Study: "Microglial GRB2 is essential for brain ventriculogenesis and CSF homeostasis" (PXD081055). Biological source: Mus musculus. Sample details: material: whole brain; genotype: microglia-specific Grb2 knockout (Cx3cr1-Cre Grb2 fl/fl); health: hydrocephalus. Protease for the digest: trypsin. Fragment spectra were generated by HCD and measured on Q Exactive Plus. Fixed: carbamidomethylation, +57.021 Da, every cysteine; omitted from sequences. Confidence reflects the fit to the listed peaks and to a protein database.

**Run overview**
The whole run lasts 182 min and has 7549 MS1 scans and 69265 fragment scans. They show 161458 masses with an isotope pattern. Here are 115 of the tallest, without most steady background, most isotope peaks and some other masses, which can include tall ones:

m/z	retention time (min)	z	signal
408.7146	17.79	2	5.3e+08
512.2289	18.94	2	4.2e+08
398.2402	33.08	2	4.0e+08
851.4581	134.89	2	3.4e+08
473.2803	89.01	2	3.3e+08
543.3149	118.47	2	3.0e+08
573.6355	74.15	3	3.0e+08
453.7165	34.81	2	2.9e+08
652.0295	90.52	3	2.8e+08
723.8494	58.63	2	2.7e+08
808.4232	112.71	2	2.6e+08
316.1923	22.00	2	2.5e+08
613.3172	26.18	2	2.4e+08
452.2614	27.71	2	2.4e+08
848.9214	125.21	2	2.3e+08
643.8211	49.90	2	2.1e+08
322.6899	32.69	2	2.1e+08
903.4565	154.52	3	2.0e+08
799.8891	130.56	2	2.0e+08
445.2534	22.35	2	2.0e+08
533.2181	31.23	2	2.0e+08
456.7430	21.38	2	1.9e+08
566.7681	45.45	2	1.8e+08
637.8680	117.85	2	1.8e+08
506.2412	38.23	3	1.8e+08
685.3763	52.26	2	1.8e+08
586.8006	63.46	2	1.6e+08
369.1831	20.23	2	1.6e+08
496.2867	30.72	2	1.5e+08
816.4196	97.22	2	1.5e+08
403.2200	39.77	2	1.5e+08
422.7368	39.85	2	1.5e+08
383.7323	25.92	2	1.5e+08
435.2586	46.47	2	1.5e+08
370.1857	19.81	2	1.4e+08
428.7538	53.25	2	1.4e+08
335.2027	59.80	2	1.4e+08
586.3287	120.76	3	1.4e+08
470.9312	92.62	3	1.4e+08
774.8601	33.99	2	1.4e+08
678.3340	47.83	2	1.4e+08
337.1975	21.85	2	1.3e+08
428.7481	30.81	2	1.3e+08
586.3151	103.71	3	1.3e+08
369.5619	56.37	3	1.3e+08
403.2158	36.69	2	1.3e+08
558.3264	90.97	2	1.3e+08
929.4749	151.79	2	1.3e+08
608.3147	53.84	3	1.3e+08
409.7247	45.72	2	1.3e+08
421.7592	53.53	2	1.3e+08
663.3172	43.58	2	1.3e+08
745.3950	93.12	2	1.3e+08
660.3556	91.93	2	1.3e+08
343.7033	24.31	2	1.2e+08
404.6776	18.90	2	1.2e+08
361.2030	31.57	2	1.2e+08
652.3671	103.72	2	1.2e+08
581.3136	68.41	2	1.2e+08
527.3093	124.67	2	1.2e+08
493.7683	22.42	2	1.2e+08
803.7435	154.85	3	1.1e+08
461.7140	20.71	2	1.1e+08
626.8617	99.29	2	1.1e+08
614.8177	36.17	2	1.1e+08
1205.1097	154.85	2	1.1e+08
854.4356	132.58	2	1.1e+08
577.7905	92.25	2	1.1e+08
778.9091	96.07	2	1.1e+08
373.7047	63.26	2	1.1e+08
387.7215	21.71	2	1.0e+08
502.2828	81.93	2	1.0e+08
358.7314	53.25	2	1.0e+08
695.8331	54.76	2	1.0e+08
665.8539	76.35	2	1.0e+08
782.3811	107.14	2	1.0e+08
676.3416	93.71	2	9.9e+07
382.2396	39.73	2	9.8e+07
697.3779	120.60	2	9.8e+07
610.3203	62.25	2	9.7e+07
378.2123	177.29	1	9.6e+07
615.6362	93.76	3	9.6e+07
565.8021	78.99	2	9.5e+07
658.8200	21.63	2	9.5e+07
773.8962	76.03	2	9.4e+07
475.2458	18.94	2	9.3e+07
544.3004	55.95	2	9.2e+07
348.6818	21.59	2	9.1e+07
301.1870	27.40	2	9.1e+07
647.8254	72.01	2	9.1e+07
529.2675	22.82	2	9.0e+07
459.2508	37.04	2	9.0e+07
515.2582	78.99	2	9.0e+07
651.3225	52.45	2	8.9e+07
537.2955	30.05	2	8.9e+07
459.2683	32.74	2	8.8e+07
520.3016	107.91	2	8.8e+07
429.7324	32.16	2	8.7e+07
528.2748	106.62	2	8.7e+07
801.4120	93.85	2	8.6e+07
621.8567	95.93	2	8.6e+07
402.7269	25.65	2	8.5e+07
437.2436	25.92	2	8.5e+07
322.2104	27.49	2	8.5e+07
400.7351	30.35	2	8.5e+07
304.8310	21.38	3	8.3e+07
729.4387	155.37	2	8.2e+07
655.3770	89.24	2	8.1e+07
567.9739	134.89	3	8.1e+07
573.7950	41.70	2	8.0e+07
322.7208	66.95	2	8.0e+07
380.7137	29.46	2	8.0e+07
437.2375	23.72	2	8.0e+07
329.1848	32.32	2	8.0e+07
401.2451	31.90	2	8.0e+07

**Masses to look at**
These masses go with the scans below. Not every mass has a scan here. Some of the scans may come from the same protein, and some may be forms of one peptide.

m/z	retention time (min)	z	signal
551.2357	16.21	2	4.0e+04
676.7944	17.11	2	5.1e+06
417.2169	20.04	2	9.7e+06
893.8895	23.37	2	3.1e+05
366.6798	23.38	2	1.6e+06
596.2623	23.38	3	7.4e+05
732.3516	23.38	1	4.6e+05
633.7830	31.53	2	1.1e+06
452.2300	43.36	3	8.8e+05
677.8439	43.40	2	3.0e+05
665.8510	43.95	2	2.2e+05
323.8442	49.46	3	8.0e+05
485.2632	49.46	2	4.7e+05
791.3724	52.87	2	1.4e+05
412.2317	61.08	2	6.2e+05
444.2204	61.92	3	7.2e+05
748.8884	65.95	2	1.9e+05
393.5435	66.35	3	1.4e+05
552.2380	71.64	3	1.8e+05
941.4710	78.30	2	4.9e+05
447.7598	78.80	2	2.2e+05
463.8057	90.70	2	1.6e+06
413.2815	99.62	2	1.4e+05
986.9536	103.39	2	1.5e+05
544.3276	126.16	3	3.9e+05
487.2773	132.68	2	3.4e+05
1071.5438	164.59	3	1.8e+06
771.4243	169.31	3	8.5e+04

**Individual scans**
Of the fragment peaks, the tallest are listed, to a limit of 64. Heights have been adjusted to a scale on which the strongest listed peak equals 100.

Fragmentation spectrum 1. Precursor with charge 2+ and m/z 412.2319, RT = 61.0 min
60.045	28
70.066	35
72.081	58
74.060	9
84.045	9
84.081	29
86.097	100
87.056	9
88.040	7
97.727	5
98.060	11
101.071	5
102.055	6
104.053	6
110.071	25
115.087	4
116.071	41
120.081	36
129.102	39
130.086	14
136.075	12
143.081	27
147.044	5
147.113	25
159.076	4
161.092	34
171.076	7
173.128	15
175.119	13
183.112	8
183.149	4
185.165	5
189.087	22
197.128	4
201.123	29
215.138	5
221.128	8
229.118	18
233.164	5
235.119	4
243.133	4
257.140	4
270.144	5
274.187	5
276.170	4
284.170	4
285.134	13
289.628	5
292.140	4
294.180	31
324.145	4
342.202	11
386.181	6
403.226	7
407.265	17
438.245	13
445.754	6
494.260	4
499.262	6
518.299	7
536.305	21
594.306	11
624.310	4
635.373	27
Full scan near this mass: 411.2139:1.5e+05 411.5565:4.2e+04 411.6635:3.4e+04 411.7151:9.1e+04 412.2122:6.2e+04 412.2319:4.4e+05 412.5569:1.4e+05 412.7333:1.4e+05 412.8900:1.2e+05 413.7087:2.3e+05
Plausible peptides:
  STVEIFK (prob. 99%)
Protein: Serum paraoxonase/arylesterase 2 (Pon2, Q62086) (or a close relative)
Identified fragments:
y1: 147.113
y2: 294.180
y3: 407.265
y4: 536.305
y5: 635.373
b2: 189.087
y1-H2O: 129.102
y1-NH3: 130.086
y2-H2O: 276.170
y4-H2O: 518.299
b2-H2O: 171.076
b3-H2O: 270.144
a1: 60.045
a2: 161.092
p-H2O++: 403.226
int(TV-CO): 173.128
int(TV-H2O): 183.112
int(TV): 201.123
int(EI-CO): 215.138
int(VE): 229.118
int(EI): 243.133
int(VEI): 342.202
imm(V): 72.081
imm(T): 74.060
imm(E-H2O): 84.045
imm(K-NH3): 84.081
imm(L/I): 86.097
imm(E): 102.055
imm(F): 120.081
Likely interfering peptide: HFTILDAPGHK/3 at m/z 412.56, with y2 284.170, b2 285.134, b3 386.181, y4 438.245, b4 499.262, y6 624.310

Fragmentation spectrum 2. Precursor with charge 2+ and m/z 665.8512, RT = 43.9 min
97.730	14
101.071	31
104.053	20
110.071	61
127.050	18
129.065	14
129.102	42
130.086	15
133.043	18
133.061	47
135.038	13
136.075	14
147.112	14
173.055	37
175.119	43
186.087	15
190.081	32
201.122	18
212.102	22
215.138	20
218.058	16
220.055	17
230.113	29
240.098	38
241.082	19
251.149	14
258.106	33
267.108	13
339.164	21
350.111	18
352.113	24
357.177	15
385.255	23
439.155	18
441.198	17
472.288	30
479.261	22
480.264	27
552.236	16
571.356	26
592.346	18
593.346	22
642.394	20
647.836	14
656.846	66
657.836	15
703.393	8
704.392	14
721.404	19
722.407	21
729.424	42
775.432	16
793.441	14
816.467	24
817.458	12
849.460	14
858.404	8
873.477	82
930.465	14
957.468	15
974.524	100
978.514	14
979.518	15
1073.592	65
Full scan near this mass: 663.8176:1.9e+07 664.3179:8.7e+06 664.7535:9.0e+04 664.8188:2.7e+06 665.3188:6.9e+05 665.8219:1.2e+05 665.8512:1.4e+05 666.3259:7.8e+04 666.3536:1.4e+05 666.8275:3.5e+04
Plausible peptides:
  QEVTGSSAVSPIR (prob. 99%)
Protein: Connector enhancer of kinase suppressor of ras 2 (Cnksr2, Q80YA9)
Identified fragments:
y1: 175.119
y3: 385.255
y4: 472.288
y5: 571.356
y6: 642.394
y7: 729.424
y9: 873.477
y10: 974.524
y11: 1073.592
b2: 258.106
b3: 357.177
b2-H2O: 240.098
b2-NH3: 241.082
b3-H2O: 339.164
b4-NH3: 441.198
a1: 101.071
a2: 230.113
p-H2O++: 656.846
int(VT): 201.122

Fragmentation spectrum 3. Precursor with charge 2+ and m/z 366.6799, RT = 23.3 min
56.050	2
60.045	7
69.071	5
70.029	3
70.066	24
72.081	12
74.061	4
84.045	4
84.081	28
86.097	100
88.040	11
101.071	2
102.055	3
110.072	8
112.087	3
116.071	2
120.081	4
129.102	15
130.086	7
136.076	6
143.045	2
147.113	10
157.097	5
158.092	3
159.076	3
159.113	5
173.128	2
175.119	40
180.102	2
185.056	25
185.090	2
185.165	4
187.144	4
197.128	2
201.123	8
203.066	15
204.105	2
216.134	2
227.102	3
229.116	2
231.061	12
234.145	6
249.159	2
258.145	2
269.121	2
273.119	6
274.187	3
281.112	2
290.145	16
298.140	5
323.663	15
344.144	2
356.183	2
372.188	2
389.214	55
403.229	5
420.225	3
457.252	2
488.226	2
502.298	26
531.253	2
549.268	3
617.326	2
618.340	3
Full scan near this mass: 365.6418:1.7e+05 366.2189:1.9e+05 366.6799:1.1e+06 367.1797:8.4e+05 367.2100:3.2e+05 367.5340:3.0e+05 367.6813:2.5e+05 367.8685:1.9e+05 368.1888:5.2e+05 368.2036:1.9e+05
Plausible peptides:
  DDLGNAK (prob. 90%)
Protein: BAG family molecular chaperone regulator 2 (Bag2, Q91YN9)
Identified fragments:
y1: 147.113
y4: 389.214
y5: 502.298
y6: 617.326
b2: 231.061
b3: 344.144
y1-H2O: 129.102
y1-NH3: 130.086
y2-NH3: 201.123
y4-NH3: 372.188
a1: 88.040
a2: 203.066
int(DL): 229.116
imm(K-NH3): 84.081
imm(L/I): 86.097

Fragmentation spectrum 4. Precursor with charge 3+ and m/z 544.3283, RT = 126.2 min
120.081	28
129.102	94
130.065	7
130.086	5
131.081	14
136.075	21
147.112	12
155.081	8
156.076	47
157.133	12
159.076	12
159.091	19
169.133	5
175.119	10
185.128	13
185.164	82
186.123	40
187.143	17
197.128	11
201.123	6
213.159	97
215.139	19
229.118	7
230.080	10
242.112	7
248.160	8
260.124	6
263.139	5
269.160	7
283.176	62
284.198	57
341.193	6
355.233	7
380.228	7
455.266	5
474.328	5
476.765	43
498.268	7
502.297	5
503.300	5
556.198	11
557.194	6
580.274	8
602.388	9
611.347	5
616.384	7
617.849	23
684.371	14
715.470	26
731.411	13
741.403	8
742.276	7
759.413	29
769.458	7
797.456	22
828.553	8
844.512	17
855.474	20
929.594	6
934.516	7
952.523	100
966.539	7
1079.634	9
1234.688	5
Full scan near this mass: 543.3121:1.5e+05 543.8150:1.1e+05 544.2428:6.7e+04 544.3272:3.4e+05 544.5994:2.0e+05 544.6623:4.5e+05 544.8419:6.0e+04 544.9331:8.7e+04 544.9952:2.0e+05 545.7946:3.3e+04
Plausible peptides:
  VLALPGKPPFLTQLH (prob. 99%)
Protein: Protein kinase C beta type (Prkcb, P68404)
Identified fragments:
y1: 156.076
y2: 269.160
y4: 498.268
y5: 611.347
y7: 855.474
y8: 952.523
y8++: 476.765
y11: 1234.688
y11++: 617.849
b2: 213.159
b3: 284.198
y8-H2O: 934.516
b10-NH3++: 502.297
a2: 185.164
int(PG): 155.081
int(LA-CO): 157.133
int(LA): 185.128
int(GK): 186.123
int(LT-CO): 187.143
int(LT-H2O): 197.128
int(LT): 215.139
int(PGK): 283.176
int(PGKP): 380.228
int(PPFL): 455.266
int(PPFLTQ): 684.371
imm(F): 120.081

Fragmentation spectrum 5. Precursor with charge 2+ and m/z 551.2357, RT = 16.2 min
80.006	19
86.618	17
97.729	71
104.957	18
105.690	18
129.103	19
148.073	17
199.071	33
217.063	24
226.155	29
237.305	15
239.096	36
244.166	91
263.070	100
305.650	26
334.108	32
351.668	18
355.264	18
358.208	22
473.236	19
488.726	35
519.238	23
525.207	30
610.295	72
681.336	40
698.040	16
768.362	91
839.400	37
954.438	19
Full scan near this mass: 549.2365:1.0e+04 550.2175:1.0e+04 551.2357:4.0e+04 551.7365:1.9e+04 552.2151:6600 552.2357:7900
Plausible peptides:
  M(ox)DASAHDNPK (prob. 99%)
Protein: WD repeat-containing protein 47 (Wdr47, Q8CGF6)
Identified fragments:
y2: 244.166
y3: 358.208
y4: 473.236
y5: 610.295
y5++: 305.650
y6: 681.336
y7: 768.362
y8: 839.400
y9: 954.438
b2: 263.070
b3: 334.108
y1-H2O: 129.103
y2-H2O: 226.155
b2-CH4SO: 199.071
p-CH4SO++: 519.238

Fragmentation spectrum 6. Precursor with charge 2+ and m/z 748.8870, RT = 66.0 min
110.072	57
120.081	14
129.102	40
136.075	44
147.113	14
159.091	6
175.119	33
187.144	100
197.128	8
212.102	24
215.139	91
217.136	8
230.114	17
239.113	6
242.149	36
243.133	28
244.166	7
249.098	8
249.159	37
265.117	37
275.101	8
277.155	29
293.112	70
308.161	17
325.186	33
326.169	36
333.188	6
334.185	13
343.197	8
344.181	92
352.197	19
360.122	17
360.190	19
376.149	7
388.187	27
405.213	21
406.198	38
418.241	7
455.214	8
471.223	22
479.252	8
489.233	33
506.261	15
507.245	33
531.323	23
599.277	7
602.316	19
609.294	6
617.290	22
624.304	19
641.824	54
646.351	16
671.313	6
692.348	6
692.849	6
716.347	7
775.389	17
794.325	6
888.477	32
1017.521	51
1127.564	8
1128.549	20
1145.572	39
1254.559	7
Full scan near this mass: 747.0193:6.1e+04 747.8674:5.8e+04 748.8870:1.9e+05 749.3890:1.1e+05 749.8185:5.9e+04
Plausible peptides:
  ITHQELEDLGVSR (prob. 99%)
Protein: Connector enhancer of kinase suppressor of ras 2 (Cnksr2, Q80YA9)
Identified fragments:
y1: 175.119
y4: 418.241
y5: 531.323
y6: 646.351
y7: 775.389
y8: 888.477
y9: 1017.521
y10: 1145.572
y11++: 641.824
y12++: 692.348
b2: 215.139
b3: 352.197
b5: 609.294
y10-H2O: 1127.564
y10-NH3: 1128.549
b2-H2O: 197.128
b3-H2O: 334.185
a2: 187.144
imm(H): 110.072
y12++ 13C: 692.849

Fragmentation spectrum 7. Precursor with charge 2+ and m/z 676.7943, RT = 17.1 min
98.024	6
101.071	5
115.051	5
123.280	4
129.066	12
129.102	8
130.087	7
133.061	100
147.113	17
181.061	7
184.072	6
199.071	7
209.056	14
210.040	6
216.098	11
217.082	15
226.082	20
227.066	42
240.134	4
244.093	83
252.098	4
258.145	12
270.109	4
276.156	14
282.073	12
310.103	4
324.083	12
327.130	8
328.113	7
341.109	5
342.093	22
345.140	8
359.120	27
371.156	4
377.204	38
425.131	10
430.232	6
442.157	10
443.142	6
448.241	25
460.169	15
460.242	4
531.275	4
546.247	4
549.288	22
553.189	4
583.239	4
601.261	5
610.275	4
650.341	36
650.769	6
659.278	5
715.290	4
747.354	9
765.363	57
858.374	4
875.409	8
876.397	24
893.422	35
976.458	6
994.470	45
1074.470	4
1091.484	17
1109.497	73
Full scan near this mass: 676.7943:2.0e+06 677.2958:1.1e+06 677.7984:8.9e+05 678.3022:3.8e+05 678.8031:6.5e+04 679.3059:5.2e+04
Plausible peptides: unassigned

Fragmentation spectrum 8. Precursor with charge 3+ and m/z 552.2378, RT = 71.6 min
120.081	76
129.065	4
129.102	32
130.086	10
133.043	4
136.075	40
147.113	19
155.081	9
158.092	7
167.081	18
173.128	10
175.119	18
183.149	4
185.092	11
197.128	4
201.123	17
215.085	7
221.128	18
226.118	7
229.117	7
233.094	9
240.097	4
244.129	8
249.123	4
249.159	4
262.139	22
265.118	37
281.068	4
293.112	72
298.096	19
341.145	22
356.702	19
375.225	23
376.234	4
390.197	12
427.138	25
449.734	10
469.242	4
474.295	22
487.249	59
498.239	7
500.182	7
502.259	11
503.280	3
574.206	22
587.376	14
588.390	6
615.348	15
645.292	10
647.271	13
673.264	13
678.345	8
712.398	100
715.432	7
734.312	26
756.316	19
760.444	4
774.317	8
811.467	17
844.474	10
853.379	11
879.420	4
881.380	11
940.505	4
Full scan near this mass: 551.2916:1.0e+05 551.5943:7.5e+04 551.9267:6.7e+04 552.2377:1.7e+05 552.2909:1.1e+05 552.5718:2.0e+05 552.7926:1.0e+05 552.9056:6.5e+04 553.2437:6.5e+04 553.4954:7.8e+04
Plausible peptides:
  CHEFVTFSCPGADK (prob. 99%)
Protein: Protein kinase C beta type (Prkcb, P68404) (or a close relative)
Identified fragments:
y1: 147.113
y2: 262.139
y4: 390.197
y5: 487.249
y5++: 244.129
y7: 734.312
y8: 881.380
b2: 298.096
b3: 427.138
b4: 574.206
b6: 774.317
y1-H2O: 129.102
y1-NH3: 130.086
y5-H2O: 469.242
b6-H2O: 756.316
a1: 133.043
int(PGA): 226.118
int(PGAD): 341.145
imm(F): 120.081

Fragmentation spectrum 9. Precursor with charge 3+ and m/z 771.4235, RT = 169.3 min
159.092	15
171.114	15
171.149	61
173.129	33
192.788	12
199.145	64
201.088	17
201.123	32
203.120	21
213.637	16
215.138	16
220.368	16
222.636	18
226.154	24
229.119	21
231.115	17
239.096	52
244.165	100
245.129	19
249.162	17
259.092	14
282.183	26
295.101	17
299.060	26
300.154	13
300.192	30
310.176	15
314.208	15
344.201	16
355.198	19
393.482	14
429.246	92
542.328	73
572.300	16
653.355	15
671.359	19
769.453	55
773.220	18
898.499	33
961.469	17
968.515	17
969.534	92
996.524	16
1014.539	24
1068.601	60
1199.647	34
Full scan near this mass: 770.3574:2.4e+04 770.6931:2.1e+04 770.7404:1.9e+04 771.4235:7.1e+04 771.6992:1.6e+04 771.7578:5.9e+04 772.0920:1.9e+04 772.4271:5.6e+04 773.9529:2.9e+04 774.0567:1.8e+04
Plausible peptides:
  VVTVLEEPFVMVAENILGQPK (prob. 99%)
Protein: Glutamate receptor ionotropic, delta-1 (Grid1, Q61627)
Identified fragments:
y2: 244.165
y4: 429.246
y5: 542.328
y7: 769.453
y8: 898.499
y9: 969.534
y10: 1068.601
y11: 1199.647
b2: 199.145
b3: 300.192
b9: 1014.539
y2-H2O: 226.154
y3-NH3: 355.198
b3-H2O: 282.183
a2: 171.149
int(VA): 171.114
int(VT-CO): 173.129
int(AE): 201.088
int(VT): 201.123
int(VM-CO): 203.120
int(VM): 231.115
int(PF): 245.129
int(EE): 259.092
int(VAE): 300.154
int(TVL): 314.208

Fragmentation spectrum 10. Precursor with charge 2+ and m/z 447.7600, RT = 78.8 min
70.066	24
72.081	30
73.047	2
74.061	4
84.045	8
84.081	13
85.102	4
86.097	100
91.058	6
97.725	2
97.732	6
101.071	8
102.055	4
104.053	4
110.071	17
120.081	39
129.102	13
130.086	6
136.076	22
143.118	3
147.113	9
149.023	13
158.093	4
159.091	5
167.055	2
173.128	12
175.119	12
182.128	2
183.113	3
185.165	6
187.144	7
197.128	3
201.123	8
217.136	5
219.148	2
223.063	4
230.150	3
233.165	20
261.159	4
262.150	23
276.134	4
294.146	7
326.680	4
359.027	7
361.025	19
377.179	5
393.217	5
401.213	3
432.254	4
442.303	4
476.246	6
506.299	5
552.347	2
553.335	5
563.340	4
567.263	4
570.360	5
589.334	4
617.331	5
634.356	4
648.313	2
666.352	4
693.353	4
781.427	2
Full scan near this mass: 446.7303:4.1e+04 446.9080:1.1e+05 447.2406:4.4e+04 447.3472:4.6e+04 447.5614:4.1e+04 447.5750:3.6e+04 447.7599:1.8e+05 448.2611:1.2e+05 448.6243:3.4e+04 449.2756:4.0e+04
Plausible peptides:
  LFQLVM(ox)K (prob. 95%)
Protein: WD repeat-containing protein 47 (Wdr47, Q8CGF6)
Identified fragments:
y1: 147.113
y2: 294.146
y3: 393.217
y4: 506.299
y5: 634.356
y6: 781.427
b2: 261.159
y1-H2O: 129.102
y1-NH3: 130.086
y2-CH4SO: 230.150
y4-CH4SO: 442.303
y5-CH4SO: 570.360
y5-NH3: 617.331
a2: 233.165
int(FQ): 276.134
imm(V): 72.081
imm(Q-NH3): 84.045
imm(K-NH3): 84.081
imm(L/I): 86.097
imm(Q): 101.071
imm(M): 104.053
imm(F): 120.081

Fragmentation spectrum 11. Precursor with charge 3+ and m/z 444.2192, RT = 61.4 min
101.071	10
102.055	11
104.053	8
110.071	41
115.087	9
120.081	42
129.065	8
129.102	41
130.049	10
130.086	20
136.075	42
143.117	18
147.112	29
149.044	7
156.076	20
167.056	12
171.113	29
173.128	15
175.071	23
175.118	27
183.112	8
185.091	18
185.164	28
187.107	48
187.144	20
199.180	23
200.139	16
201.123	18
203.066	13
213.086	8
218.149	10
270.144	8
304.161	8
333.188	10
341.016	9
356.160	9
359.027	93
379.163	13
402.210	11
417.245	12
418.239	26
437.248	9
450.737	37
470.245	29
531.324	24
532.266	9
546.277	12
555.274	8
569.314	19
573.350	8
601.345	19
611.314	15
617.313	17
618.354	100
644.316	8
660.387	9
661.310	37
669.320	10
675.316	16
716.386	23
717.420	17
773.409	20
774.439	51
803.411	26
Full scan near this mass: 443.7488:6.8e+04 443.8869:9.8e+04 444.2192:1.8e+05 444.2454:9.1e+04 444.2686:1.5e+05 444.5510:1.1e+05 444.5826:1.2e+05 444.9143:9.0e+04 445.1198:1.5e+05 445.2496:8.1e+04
Plausible peptides:
  DSLDPSFVHASR (prob. 99%)
Protein: KH domain-containing, RNA-binding, signal transduction-associated protein 2 (Khdrbs2, Q9WU01)
Identified fragments:
y1: 175.118
y3: 333.188
y4: 470.245
y5: 569.314
y6: 716.386
y7: 803.411
y7++: 402.210
y8++: 450.737
b2: 203.066
a2: 175.071
imm(H): 110.071
imm(F): 120.081

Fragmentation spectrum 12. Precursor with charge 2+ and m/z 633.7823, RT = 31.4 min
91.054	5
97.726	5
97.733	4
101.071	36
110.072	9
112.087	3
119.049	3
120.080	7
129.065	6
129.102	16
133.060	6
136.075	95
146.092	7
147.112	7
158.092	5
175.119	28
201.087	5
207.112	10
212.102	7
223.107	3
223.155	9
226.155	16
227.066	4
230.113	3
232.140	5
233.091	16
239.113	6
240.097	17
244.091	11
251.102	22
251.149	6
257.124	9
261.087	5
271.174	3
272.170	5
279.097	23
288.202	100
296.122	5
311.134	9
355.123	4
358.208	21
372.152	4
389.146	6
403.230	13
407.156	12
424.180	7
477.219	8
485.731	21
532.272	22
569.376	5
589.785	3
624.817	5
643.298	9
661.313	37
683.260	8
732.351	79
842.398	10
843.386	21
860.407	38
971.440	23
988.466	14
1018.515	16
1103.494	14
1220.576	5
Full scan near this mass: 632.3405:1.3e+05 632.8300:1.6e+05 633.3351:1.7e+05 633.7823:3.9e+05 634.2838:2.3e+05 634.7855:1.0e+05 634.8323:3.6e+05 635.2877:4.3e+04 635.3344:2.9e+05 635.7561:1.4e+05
Plausible peptides:
  YDQQAEEDLR (prob. 99%)
Protein: Calponin-3 (Cnn3, Q9DAW9)
Identified fragments:
y1: 175.119
y2: 288.202
y3: 403.230
y4: 532.272
y5: 661.313
y6: 732.351
y7: 860.407
y8: 988.466
y9: 1103.494
b2: 279.097
b3: 407.156
y1-NH3: 158.092
y2-NH3: 271.174
y5-H2O: 643.298
y7-H2O: 842.398
y7-NH3: 843.386
y8-NH3: 971.440
y8-H2O++: 485.731
b2-H2O: 261.087
b3-H2O: 389.146
a2: 251.102
int(AE): 201.087
int(DQ): 244.091
int(QQ): 257.124
int(DQQ): 372.152
imm(Q): 101.071
imm(R-NH3): 112.087
imm(Y): 136.075

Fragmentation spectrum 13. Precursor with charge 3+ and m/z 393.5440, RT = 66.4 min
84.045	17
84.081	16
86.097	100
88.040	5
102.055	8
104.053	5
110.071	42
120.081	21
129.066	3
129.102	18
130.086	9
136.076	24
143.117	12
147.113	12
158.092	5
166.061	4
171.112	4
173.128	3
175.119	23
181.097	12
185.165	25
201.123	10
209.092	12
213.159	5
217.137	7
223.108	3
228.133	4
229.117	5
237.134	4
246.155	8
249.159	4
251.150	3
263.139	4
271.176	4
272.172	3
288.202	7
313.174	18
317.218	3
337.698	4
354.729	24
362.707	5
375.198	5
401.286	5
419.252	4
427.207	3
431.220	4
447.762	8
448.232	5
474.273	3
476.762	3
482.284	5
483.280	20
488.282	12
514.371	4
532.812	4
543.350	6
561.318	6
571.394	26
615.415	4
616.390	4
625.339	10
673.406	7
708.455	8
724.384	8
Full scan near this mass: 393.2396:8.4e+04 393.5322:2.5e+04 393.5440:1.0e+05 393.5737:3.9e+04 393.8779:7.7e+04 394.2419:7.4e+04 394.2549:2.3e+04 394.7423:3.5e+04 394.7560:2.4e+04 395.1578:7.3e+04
Plausible peptides:
  EPDLVHLEAR (prob. 99%)
Protein: VPS10 domain-containing receptor SorCS1 (Sorcs1, Q9JLC4)
Identified fragments:
y1: 175.119
y2: 246.155
y3: 375.198
y4: 488.282
y5: 625.339
y5++: 313.174
y6++: 362.707
y7++: 419.252
y8++: 476.762
y1-NH3: 158.092
b2-H2O: 209.092
a1: 102.055
imm(E-H2O): 84.045
imm(L/I): 86.097
imm(D): 88.040
imm(H): 110.071

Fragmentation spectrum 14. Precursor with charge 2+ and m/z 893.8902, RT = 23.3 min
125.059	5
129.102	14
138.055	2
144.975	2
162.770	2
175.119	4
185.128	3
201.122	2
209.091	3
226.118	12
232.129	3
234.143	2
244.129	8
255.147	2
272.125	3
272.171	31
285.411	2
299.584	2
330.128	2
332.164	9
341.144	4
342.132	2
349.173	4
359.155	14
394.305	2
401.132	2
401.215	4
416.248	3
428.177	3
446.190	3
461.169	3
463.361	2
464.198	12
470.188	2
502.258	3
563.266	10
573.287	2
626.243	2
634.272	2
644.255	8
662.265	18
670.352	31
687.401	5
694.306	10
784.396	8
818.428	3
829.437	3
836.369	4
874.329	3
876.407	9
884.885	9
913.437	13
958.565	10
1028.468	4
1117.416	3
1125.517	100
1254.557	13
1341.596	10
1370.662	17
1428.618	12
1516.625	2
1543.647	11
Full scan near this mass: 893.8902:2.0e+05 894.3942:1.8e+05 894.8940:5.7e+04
Plausible peptides:
  DKDSSEPDENPATEPR (prob. 99%)
Protein: Hepatic and glial cell adhesion molecule (Hepacam, Q640R3)
Identified fragments:
y1: 175.119
y2: 272.171
y3: 401.215
y4: 502.258
y6: 670.352
y7: 784.396
y8: 913.437
y9: 1028.468
y10: 1125.517
y10++: 563.266
y11: 1254.557
y12: 1341.596
y13: 1428.618
y14: 1543.647
y15++: 836.369
b2: 244.129
b3: 359.155
b4: 446.190
b6: 662.265
b8: 874.329
b10: 1117.416
y2-NH3: 255.147
b2-H2O: 226.118
b3-H2O: 341.144
b3-NH3: 342.132
b4-H2O: 428.177
b6-H2O: 644.255
p-H2O++: 884.885

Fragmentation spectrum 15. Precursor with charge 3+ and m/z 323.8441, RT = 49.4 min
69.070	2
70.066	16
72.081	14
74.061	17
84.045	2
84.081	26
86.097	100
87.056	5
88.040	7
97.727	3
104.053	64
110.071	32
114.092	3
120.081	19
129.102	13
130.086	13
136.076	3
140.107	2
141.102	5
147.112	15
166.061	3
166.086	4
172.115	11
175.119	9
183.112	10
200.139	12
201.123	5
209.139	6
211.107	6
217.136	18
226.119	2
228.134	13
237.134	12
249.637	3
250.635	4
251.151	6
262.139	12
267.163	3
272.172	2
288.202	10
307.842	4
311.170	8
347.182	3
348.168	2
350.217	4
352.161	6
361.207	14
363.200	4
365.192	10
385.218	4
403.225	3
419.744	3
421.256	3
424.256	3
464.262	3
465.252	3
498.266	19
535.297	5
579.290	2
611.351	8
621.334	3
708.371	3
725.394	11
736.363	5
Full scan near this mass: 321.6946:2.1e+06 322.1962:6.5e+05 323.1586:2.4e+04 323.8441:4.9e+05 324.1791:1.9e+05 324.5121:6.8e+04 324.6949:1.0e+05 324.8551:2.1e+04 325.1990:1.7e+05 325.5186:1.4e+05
Plausible peptides:
  MLNIHVDK (prob. 99%)
Protein: WD repeat-containing protein 47 (Wdr47, Q8CGF6)
Identified fragments:
y1: 147.112
y1++: 74.061
y2: 262.139
y3: 361.207
y4: 498.266
y4++: 249.637
y5: 611.351
y6: 725.394
y6++: 363.200
y7++: 419.744
y1-H2O: 129.102
y1-NH3: 130.086
y6-NH3: 708.371
a2: 217.136
int(LN-CO): 200.139
int(HV-CO): 209.139
int(LN): 228.134
int(HV): 237.134
int(IH): 251.151
int(IHV): 350.217
int(HVD): 352.161
int(NIH): 365.192
int(NIHV): 464.262
imm(V): 72.081
imm(K-NH3): 84.081
imm(L/I): 86.097
imm(N): 87.056
imm(D): 88.040
imm(M): 104.053
imm(H): 110.071

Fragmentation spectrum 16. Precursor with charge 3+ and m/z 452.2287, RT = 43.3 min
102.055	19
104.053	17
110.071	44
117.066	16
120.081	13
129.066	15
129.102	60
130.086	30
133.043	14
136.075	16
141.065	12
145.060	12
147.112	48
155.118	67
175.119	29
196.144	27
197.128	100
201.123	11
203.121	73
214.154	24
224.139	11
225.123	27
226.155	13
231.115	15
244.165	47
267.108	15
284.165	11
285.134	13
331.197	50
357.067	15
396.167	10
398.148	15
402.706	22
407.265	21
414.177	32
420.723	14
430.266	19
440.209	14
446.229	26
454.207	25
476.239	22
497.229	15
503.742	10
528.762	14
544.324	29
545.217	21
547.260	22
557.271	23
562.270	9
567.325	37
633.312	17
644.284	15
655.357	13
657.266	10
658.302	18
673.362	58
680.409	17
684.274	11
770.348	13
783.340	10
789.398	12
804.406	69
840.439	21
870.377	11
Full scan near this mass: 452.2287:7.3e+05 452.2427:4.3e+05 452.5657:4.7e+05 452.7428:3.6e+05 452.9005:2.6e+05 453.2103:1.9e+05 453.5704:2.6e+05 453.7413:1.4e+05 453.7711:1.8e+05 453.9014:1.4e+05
Plausible peptides:
  QLGSECLHVSPK (prob. 90%)
Protein: Acyl-coenzyme A thioesterase 1 (Acot1, O55137)
Identified fragments:
y1: 147.112
y2: 244.165
y3: 331.197
y4: 430.266
y5: 567.325
y5++: 284.165
y6: 680.409
y7: 840.439
y7++: 420.723
y9++: 528.762
y10++: 557.271
y1-H2O: 129.102
y1-NH3: 130.086
y2-H2O: 226.155
y8-H2O++: 476.239
b2-H2O: 224.139
b2-NH3: 225.123
b6-H2O: 657.266
b7-H2O: 770.348
b8-H2O++: 454.207
b9-H2O++: 503.742
b10-H2O++: 547.260
a2: 214.154
p-H2O+++: 446.229
imm(E): 102.055
imm(H): 110.071
imm(C(cam)): 133.043
Likely interfering peptide: VMEHFIK/2 at m/z 452.24, with b2 231.115, y3 407.265, y4 544.324, b5 644.284, y5 673.362, y6 804.406

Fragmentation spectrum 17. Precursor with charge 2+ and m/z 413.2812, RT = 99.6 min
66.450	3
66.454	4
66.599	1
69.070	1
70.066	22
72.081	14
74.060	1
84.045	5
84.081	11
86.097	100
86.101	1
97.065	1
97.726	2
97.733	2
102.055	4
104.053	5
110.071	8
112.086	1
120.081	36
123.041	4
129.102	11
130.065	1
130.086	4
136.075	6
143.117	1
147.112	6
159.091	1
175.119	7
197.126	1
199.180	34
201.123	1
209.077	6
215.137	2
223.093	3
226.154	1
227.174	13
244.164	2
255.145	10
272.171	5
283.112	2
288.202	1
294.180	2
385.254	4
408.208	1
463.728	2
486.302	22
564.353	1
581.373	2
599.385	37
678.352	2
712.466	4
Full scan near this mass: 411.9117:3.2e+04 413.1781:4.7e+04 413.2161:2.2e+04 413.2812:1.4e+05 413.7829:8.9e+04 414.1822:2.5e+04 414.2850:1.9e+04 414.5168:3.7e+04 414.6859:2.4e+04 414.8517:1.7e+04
Plausible peptides:
  LLLTLPR (prob. 50%)
  ILITLPR (prob. 50%)
Protein: WD repeat-containing protein 47 (Wdr47, Q8CGF6) (or a close relative)
Identified fragments under the best match:
y1: 175.119
y2: 272.171
y3: 385.254
y4: 486.302
y5: 599.385
y6: 712.466
b2: 227.174
y2-NH3: 255.145
y5-H2O: 581.373
a2: 199.180
int(LT-H2O): 197.126
int(LT): 215.137
imm(P): 70.066
imm(T): 74.060
imm(L/I): 86.097
imm(R-NH3): 112.086

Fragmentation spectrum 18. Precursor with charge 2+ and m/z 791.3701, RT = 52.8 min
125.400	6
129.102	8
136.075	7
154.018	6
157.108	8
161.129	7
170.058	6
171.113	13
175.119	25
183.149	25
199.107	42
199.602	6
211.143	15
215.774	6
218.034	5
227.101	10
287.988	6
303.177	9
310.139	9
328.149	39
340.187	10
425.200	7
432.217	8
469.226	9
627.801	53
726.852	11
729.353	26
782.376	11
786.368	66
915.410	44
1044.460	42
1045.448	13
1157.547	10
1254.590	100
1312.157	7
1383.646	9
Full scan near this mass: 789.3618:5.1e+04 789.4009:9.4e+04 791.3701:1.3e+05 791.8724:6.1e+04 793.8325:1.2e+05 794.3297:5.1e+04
Plausible peptides:
  TPEPLEEGPAEEAGR (prob. 99%)
Protein: F-actin-uncapping protein LRRC16A (Carmil1, Q6EDY6)
Identified fragments:
y1: 175.119
y3: 303.177
y4: 432.217
y7: 729.353
y8: 786.368
y9: 915.410
y10: 1044.460
y11: 1157.547
y12: 1254.590
y12++: 627.801
y13: 1383.646
b2: 199.107
b3: 328.149
b4: 425.200
y1-H2O: 157.108
b3-H2O: 310.139
a2: 171.113
p-H2O++: 782.376
int(PL-CO): 183.149
int(PL): 211.143
int(PE): 227.101
int(EPL): 340.187
int(EPLE): 469.226

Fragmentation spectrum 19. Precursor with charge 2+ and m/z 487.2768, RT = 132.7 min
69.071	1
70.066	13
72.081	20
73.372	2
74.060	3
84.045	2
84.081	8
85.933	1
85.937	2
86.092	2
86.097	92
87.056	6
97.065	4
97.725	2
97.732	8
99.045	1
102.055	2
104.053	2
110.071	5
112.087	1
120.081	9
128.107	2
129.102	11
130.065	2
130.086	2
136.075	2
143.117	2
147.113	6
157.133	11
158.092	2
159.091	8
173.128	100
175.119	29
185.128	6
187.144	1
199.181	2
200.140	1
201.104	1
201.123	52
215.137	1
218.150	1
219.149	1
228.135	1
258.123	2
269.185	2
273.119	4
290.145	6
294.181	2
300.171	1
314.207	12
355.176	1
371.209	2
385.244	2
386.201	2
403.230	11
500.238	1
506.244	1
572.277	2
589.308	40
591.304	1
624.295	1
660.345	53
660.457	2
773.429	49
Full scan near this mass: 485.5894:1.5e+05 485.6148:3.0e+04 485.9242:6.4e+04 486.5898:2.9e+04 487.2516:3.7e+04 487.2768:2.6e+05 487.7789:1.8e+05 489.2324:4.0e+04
Plausible peptides:
  SLLAWLDR (prob. 99%)
Protein: Connector enhancer of kinase suppressor of ras 2 (Cnksr2, Q80YA9)
Identified fragments:
y1: 175.119
y2: 290.145
y3: 403.230
y4: 589.308
y5: 660.345
y6: 773.429
b2: 201.123
b3: 314.207
b4: 385.244
y1-NH3: 158.092
y2-NH3: 273.119
y3-NH3: 386.201
y4-NH3: 572.277
a2: 173.128
int(LA-CO): 157.133
int(LA): 185.128
int(AW): 258.123
int(WL): 300.171
int(LAW): 371.209
imm(L/I): 86.097
imm(R-NH3): 112.087
imm(W): 159.091

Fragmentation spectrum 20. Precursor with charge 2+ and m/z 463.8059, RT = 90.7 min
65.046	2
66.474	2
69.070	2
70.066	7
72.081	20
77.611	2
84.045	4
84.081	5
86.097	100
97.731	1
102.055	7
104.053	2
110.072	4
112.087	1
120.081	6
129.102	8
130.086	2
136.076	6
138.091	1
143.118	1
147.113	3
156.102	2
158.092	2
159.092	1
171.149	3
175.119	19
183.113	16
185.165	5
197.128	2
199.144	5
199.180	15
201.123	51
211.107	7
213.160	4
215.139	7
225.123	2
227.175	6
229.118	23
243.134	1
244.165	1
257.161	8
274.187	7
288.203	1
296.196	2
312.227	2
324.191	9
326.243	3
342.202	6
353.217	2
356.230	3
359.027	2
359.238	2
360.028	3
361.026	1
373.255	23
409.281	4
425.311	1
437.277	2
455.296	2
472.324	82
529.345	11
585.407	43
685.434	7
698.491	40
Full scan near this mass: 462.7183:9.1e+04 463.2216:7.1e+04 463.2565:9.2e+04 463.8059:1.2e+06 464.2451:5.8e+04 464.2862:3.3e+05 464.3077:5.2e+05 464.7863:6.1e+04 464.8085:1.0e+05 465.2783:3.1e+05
Plausible peptides:
  EVLIVVVR (prob. 99%)
Protein: Protein kinase C beta type (Prkcb, P68404)
Identified fragments:
y1: 175.119
y2: 274.187
y3: 373.255
y4: 472.324
y5: 585.407
y6: 698.491
b2: 229.118
b3: 342.202
y1-NH3: 158.092
y2-NH3: 257.161
y3-NH3: 356.230
b2-H2O: 211.107
b3-H2O: 324.191
b4-H2O: 437.277
a1: 102.055
a2: 201.123
p-NH3++: 455.296
int(VV-CO): 171.149
int(VL-CO): 185.165
int(VV): 199.144
int(LI-CO): 199.180
int(VL): 213.160
int(LI): 227.175
int(IVV): 312.227
int(VLI): 326.243
int(VLIV): 425.311
imm(V): 72.081
imm(E-H2O): 84.045
imm(L/I): 86.097
imm(R-NH3): 112.087

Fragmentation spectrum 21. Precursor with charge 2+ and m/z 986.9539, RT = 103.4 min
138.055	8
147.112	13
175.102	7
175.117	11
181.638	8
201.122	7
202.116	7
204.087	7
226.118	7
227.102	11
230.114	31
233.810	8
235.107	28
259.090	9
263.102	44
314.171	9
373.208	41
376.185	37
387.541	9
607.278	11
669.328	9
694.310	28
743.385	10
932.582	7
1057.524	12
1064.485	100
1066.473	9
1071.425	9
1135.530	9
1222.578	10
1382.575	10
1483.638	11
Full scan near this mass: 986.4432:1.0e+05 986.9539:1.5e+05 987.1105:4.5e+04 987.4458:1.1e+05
Plausible peptides:
  DFLLTCSAPCITQSCAK as its M+1 isotope (prob. 99%)
Protein: Calcium/manganese antiporter SLC30A10 (Slc30a10, Q3UVU3)
Identified fragments:
y1: 147.112
y6: 694.310
y9: 1064.485
y10: 1135.530
y11: 1222.578
y12: 1382.575
y13: 1483.638
b2: 263.102
b3: 376.185
y2-NH3: 201.122
a2: 235.107
int(TQ): 230.114

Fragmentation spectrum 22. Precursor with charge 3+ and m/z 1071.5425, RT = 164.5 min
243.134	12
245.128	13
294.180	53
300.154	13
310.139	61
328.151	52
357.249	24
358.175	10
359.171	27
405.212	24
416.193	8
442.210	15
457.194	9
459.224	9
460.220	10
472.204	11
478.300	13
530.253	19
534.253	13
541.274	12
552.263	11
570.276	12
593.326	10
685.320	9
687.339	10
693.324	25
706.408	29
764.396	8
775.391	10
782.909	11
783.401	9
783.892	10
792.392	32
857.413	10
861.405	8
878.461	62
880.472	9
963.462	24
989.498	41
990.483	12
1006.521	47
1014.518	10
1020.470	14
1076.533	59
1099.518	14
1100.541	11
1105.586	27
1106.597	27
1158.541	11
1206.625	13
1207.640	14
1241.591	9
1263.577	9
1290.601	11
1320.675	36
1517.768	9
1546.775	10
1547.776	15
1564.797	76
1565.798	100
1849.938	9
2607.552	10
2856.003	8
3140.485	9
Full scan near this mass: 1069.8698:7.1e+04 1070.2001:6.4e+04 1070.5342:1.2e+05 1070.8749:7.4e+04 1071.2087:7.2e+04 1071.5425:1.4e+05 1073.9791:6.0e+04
Plausible peptides: unknown

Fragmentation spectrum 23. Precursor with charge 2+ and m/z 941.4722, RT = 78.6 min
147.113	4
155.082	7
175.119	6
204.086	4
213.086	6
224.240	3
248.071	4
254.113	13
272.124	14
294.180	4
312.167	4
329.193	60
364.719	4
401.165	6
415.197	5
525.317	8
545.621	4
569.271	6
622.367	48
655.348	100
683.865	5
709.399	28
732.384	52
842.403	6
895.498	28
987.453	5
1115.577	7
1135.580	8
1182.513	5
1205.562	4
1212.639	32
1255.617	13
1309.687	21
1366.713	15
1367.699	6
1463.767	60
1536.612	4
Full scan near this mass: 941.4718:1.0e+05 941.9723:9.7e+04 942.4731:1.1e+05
Plausible peptides:
  STTEPGPPGYSVSPPVPGR (prob. 99%)
Protein: Hepatic and glial cell adhesion molecule (Hepacam, Q640R3)
Identified fragments:
y1: 175.119
y3: 329.193
y5: 525.317
y6: 622.367
y7: 709.399
y9: 895.498
y11: 1115.577
y12: 1212.639
y13: 1309.687
y13++: 655.348
y14: 1366.713
y14++: 683.865
y15: 1463.767
y15++: 732.384
b10: 987.453
y3-NH3: 312.167
b3-H2O: 272.124
b4-H2O: 401.165
int(PG): 155.082
int(PPV): 294.180
int(PPGY): 415.197
int(PGPPGY): 569.271

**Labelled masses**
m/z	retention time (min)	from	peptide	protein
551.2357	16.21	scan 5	M(ox)DASAHDNPK	Wdr47
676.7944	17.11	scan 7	unknown	-
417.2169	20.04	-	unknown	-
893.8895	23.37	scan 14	DKDSSEPDENPATEPR	Hepacam
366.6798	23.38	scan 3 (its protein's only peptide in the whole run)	DDLGNAK	Bag2 (rests on one peptide)
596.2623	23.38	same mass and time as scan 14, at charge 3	DKDSSEPDENPATEPR	Hepacam
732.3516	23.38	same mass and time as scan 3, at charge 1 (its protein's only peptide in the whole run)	DDLGNAK	Bag2 (rests on one peptide)
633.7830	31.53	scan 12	YDQQAEEDLR	Cnn3
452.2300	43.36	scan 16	QLGSECLHVSPK	Acot1
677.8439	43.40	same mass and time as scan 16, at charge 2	QLGSECLHVSPK	Acot1
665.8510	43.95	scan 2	QEVTGSSAVSPIR	Cnksr2
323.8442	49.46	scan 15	MLNIHVDK	Wdr47
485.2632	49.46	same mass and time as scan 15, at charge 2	MLNIHVDK	Wdr47
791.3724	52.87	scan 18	TPEPLEEGPAEEAGR	Carmil1
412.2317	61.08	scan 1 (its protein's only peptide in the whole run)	STVEIFK	Pon2 (or a close relative) (rests on one peptide)
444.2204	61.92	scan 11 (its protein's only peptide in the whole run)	DSLDPSFVHASR	Khdrbs2 (rests on one peptide)
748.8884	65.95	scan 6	ITHQELEDLGVSR	Cnksr2
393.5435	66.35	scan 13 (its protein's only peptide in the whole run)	EPDLVHLEAR	Sorcs1 (rests on one peptide)
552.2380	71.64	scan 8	CHEFVTFSCPGADK	Prkcb (or a close relative)
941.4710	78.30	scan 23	STTEPGPPGYSVSPPVPGR	Hepacam
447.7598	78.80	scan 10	LFQLVM(ox)K	Wdr47
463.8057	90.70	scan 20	EVLIVVVR	Prkcb
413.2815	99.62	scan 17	LLLTLPR (I or L uncertain)	Wdr47 (or a close relative)
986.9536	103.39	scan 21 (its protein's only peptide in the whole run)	DFLLTCSAPCITQSCAK as its M+1 isotope	Slc30a10 (rests on one peptide)
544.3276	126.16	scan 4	VLALPGKPPFLTQLH	Prkcb
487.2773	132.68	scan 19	SLLAWLDR	Cnksr2
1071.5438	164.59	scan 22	unknown	-
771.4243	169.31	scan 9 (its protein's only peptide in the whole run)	VVTVLEEPFVMVAENILGQPK	Grid1 (rests on one peptide)

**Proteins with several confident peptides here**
- Scans 2, 6 and 19: 3 peptides of Connector enhancer of kinase suppressor of ras 2 (Cnksr2, Q80YA9). These scans cover residues 47-59, 137-144 and 747-759 of its 1032 residues.
- Scans 4, 8 and 20: 3 peptides of Protein kinase C beta type (Prkcb, P68404). These scans cover residues 78-91, 171-178 and 393-407 of its 671 residues. 1 of the peptides could also come from a close relative.
- Scans 5, 10, 15 and 17: 4 peptides of WD repeat-containing protein 47 (Wdr47, Q8CGF6). These scans cover residues 139-145, 194-200, 264-271 and 640-649 of its 920 residues. 1 of the peptides could also come from a close relative.
- Scans 14 and 23: 2 peptides of Hepatic and glial cell adhesion molecule (Hepacam, Q640R3). These scans cover residues 317-351 of its 418 residues.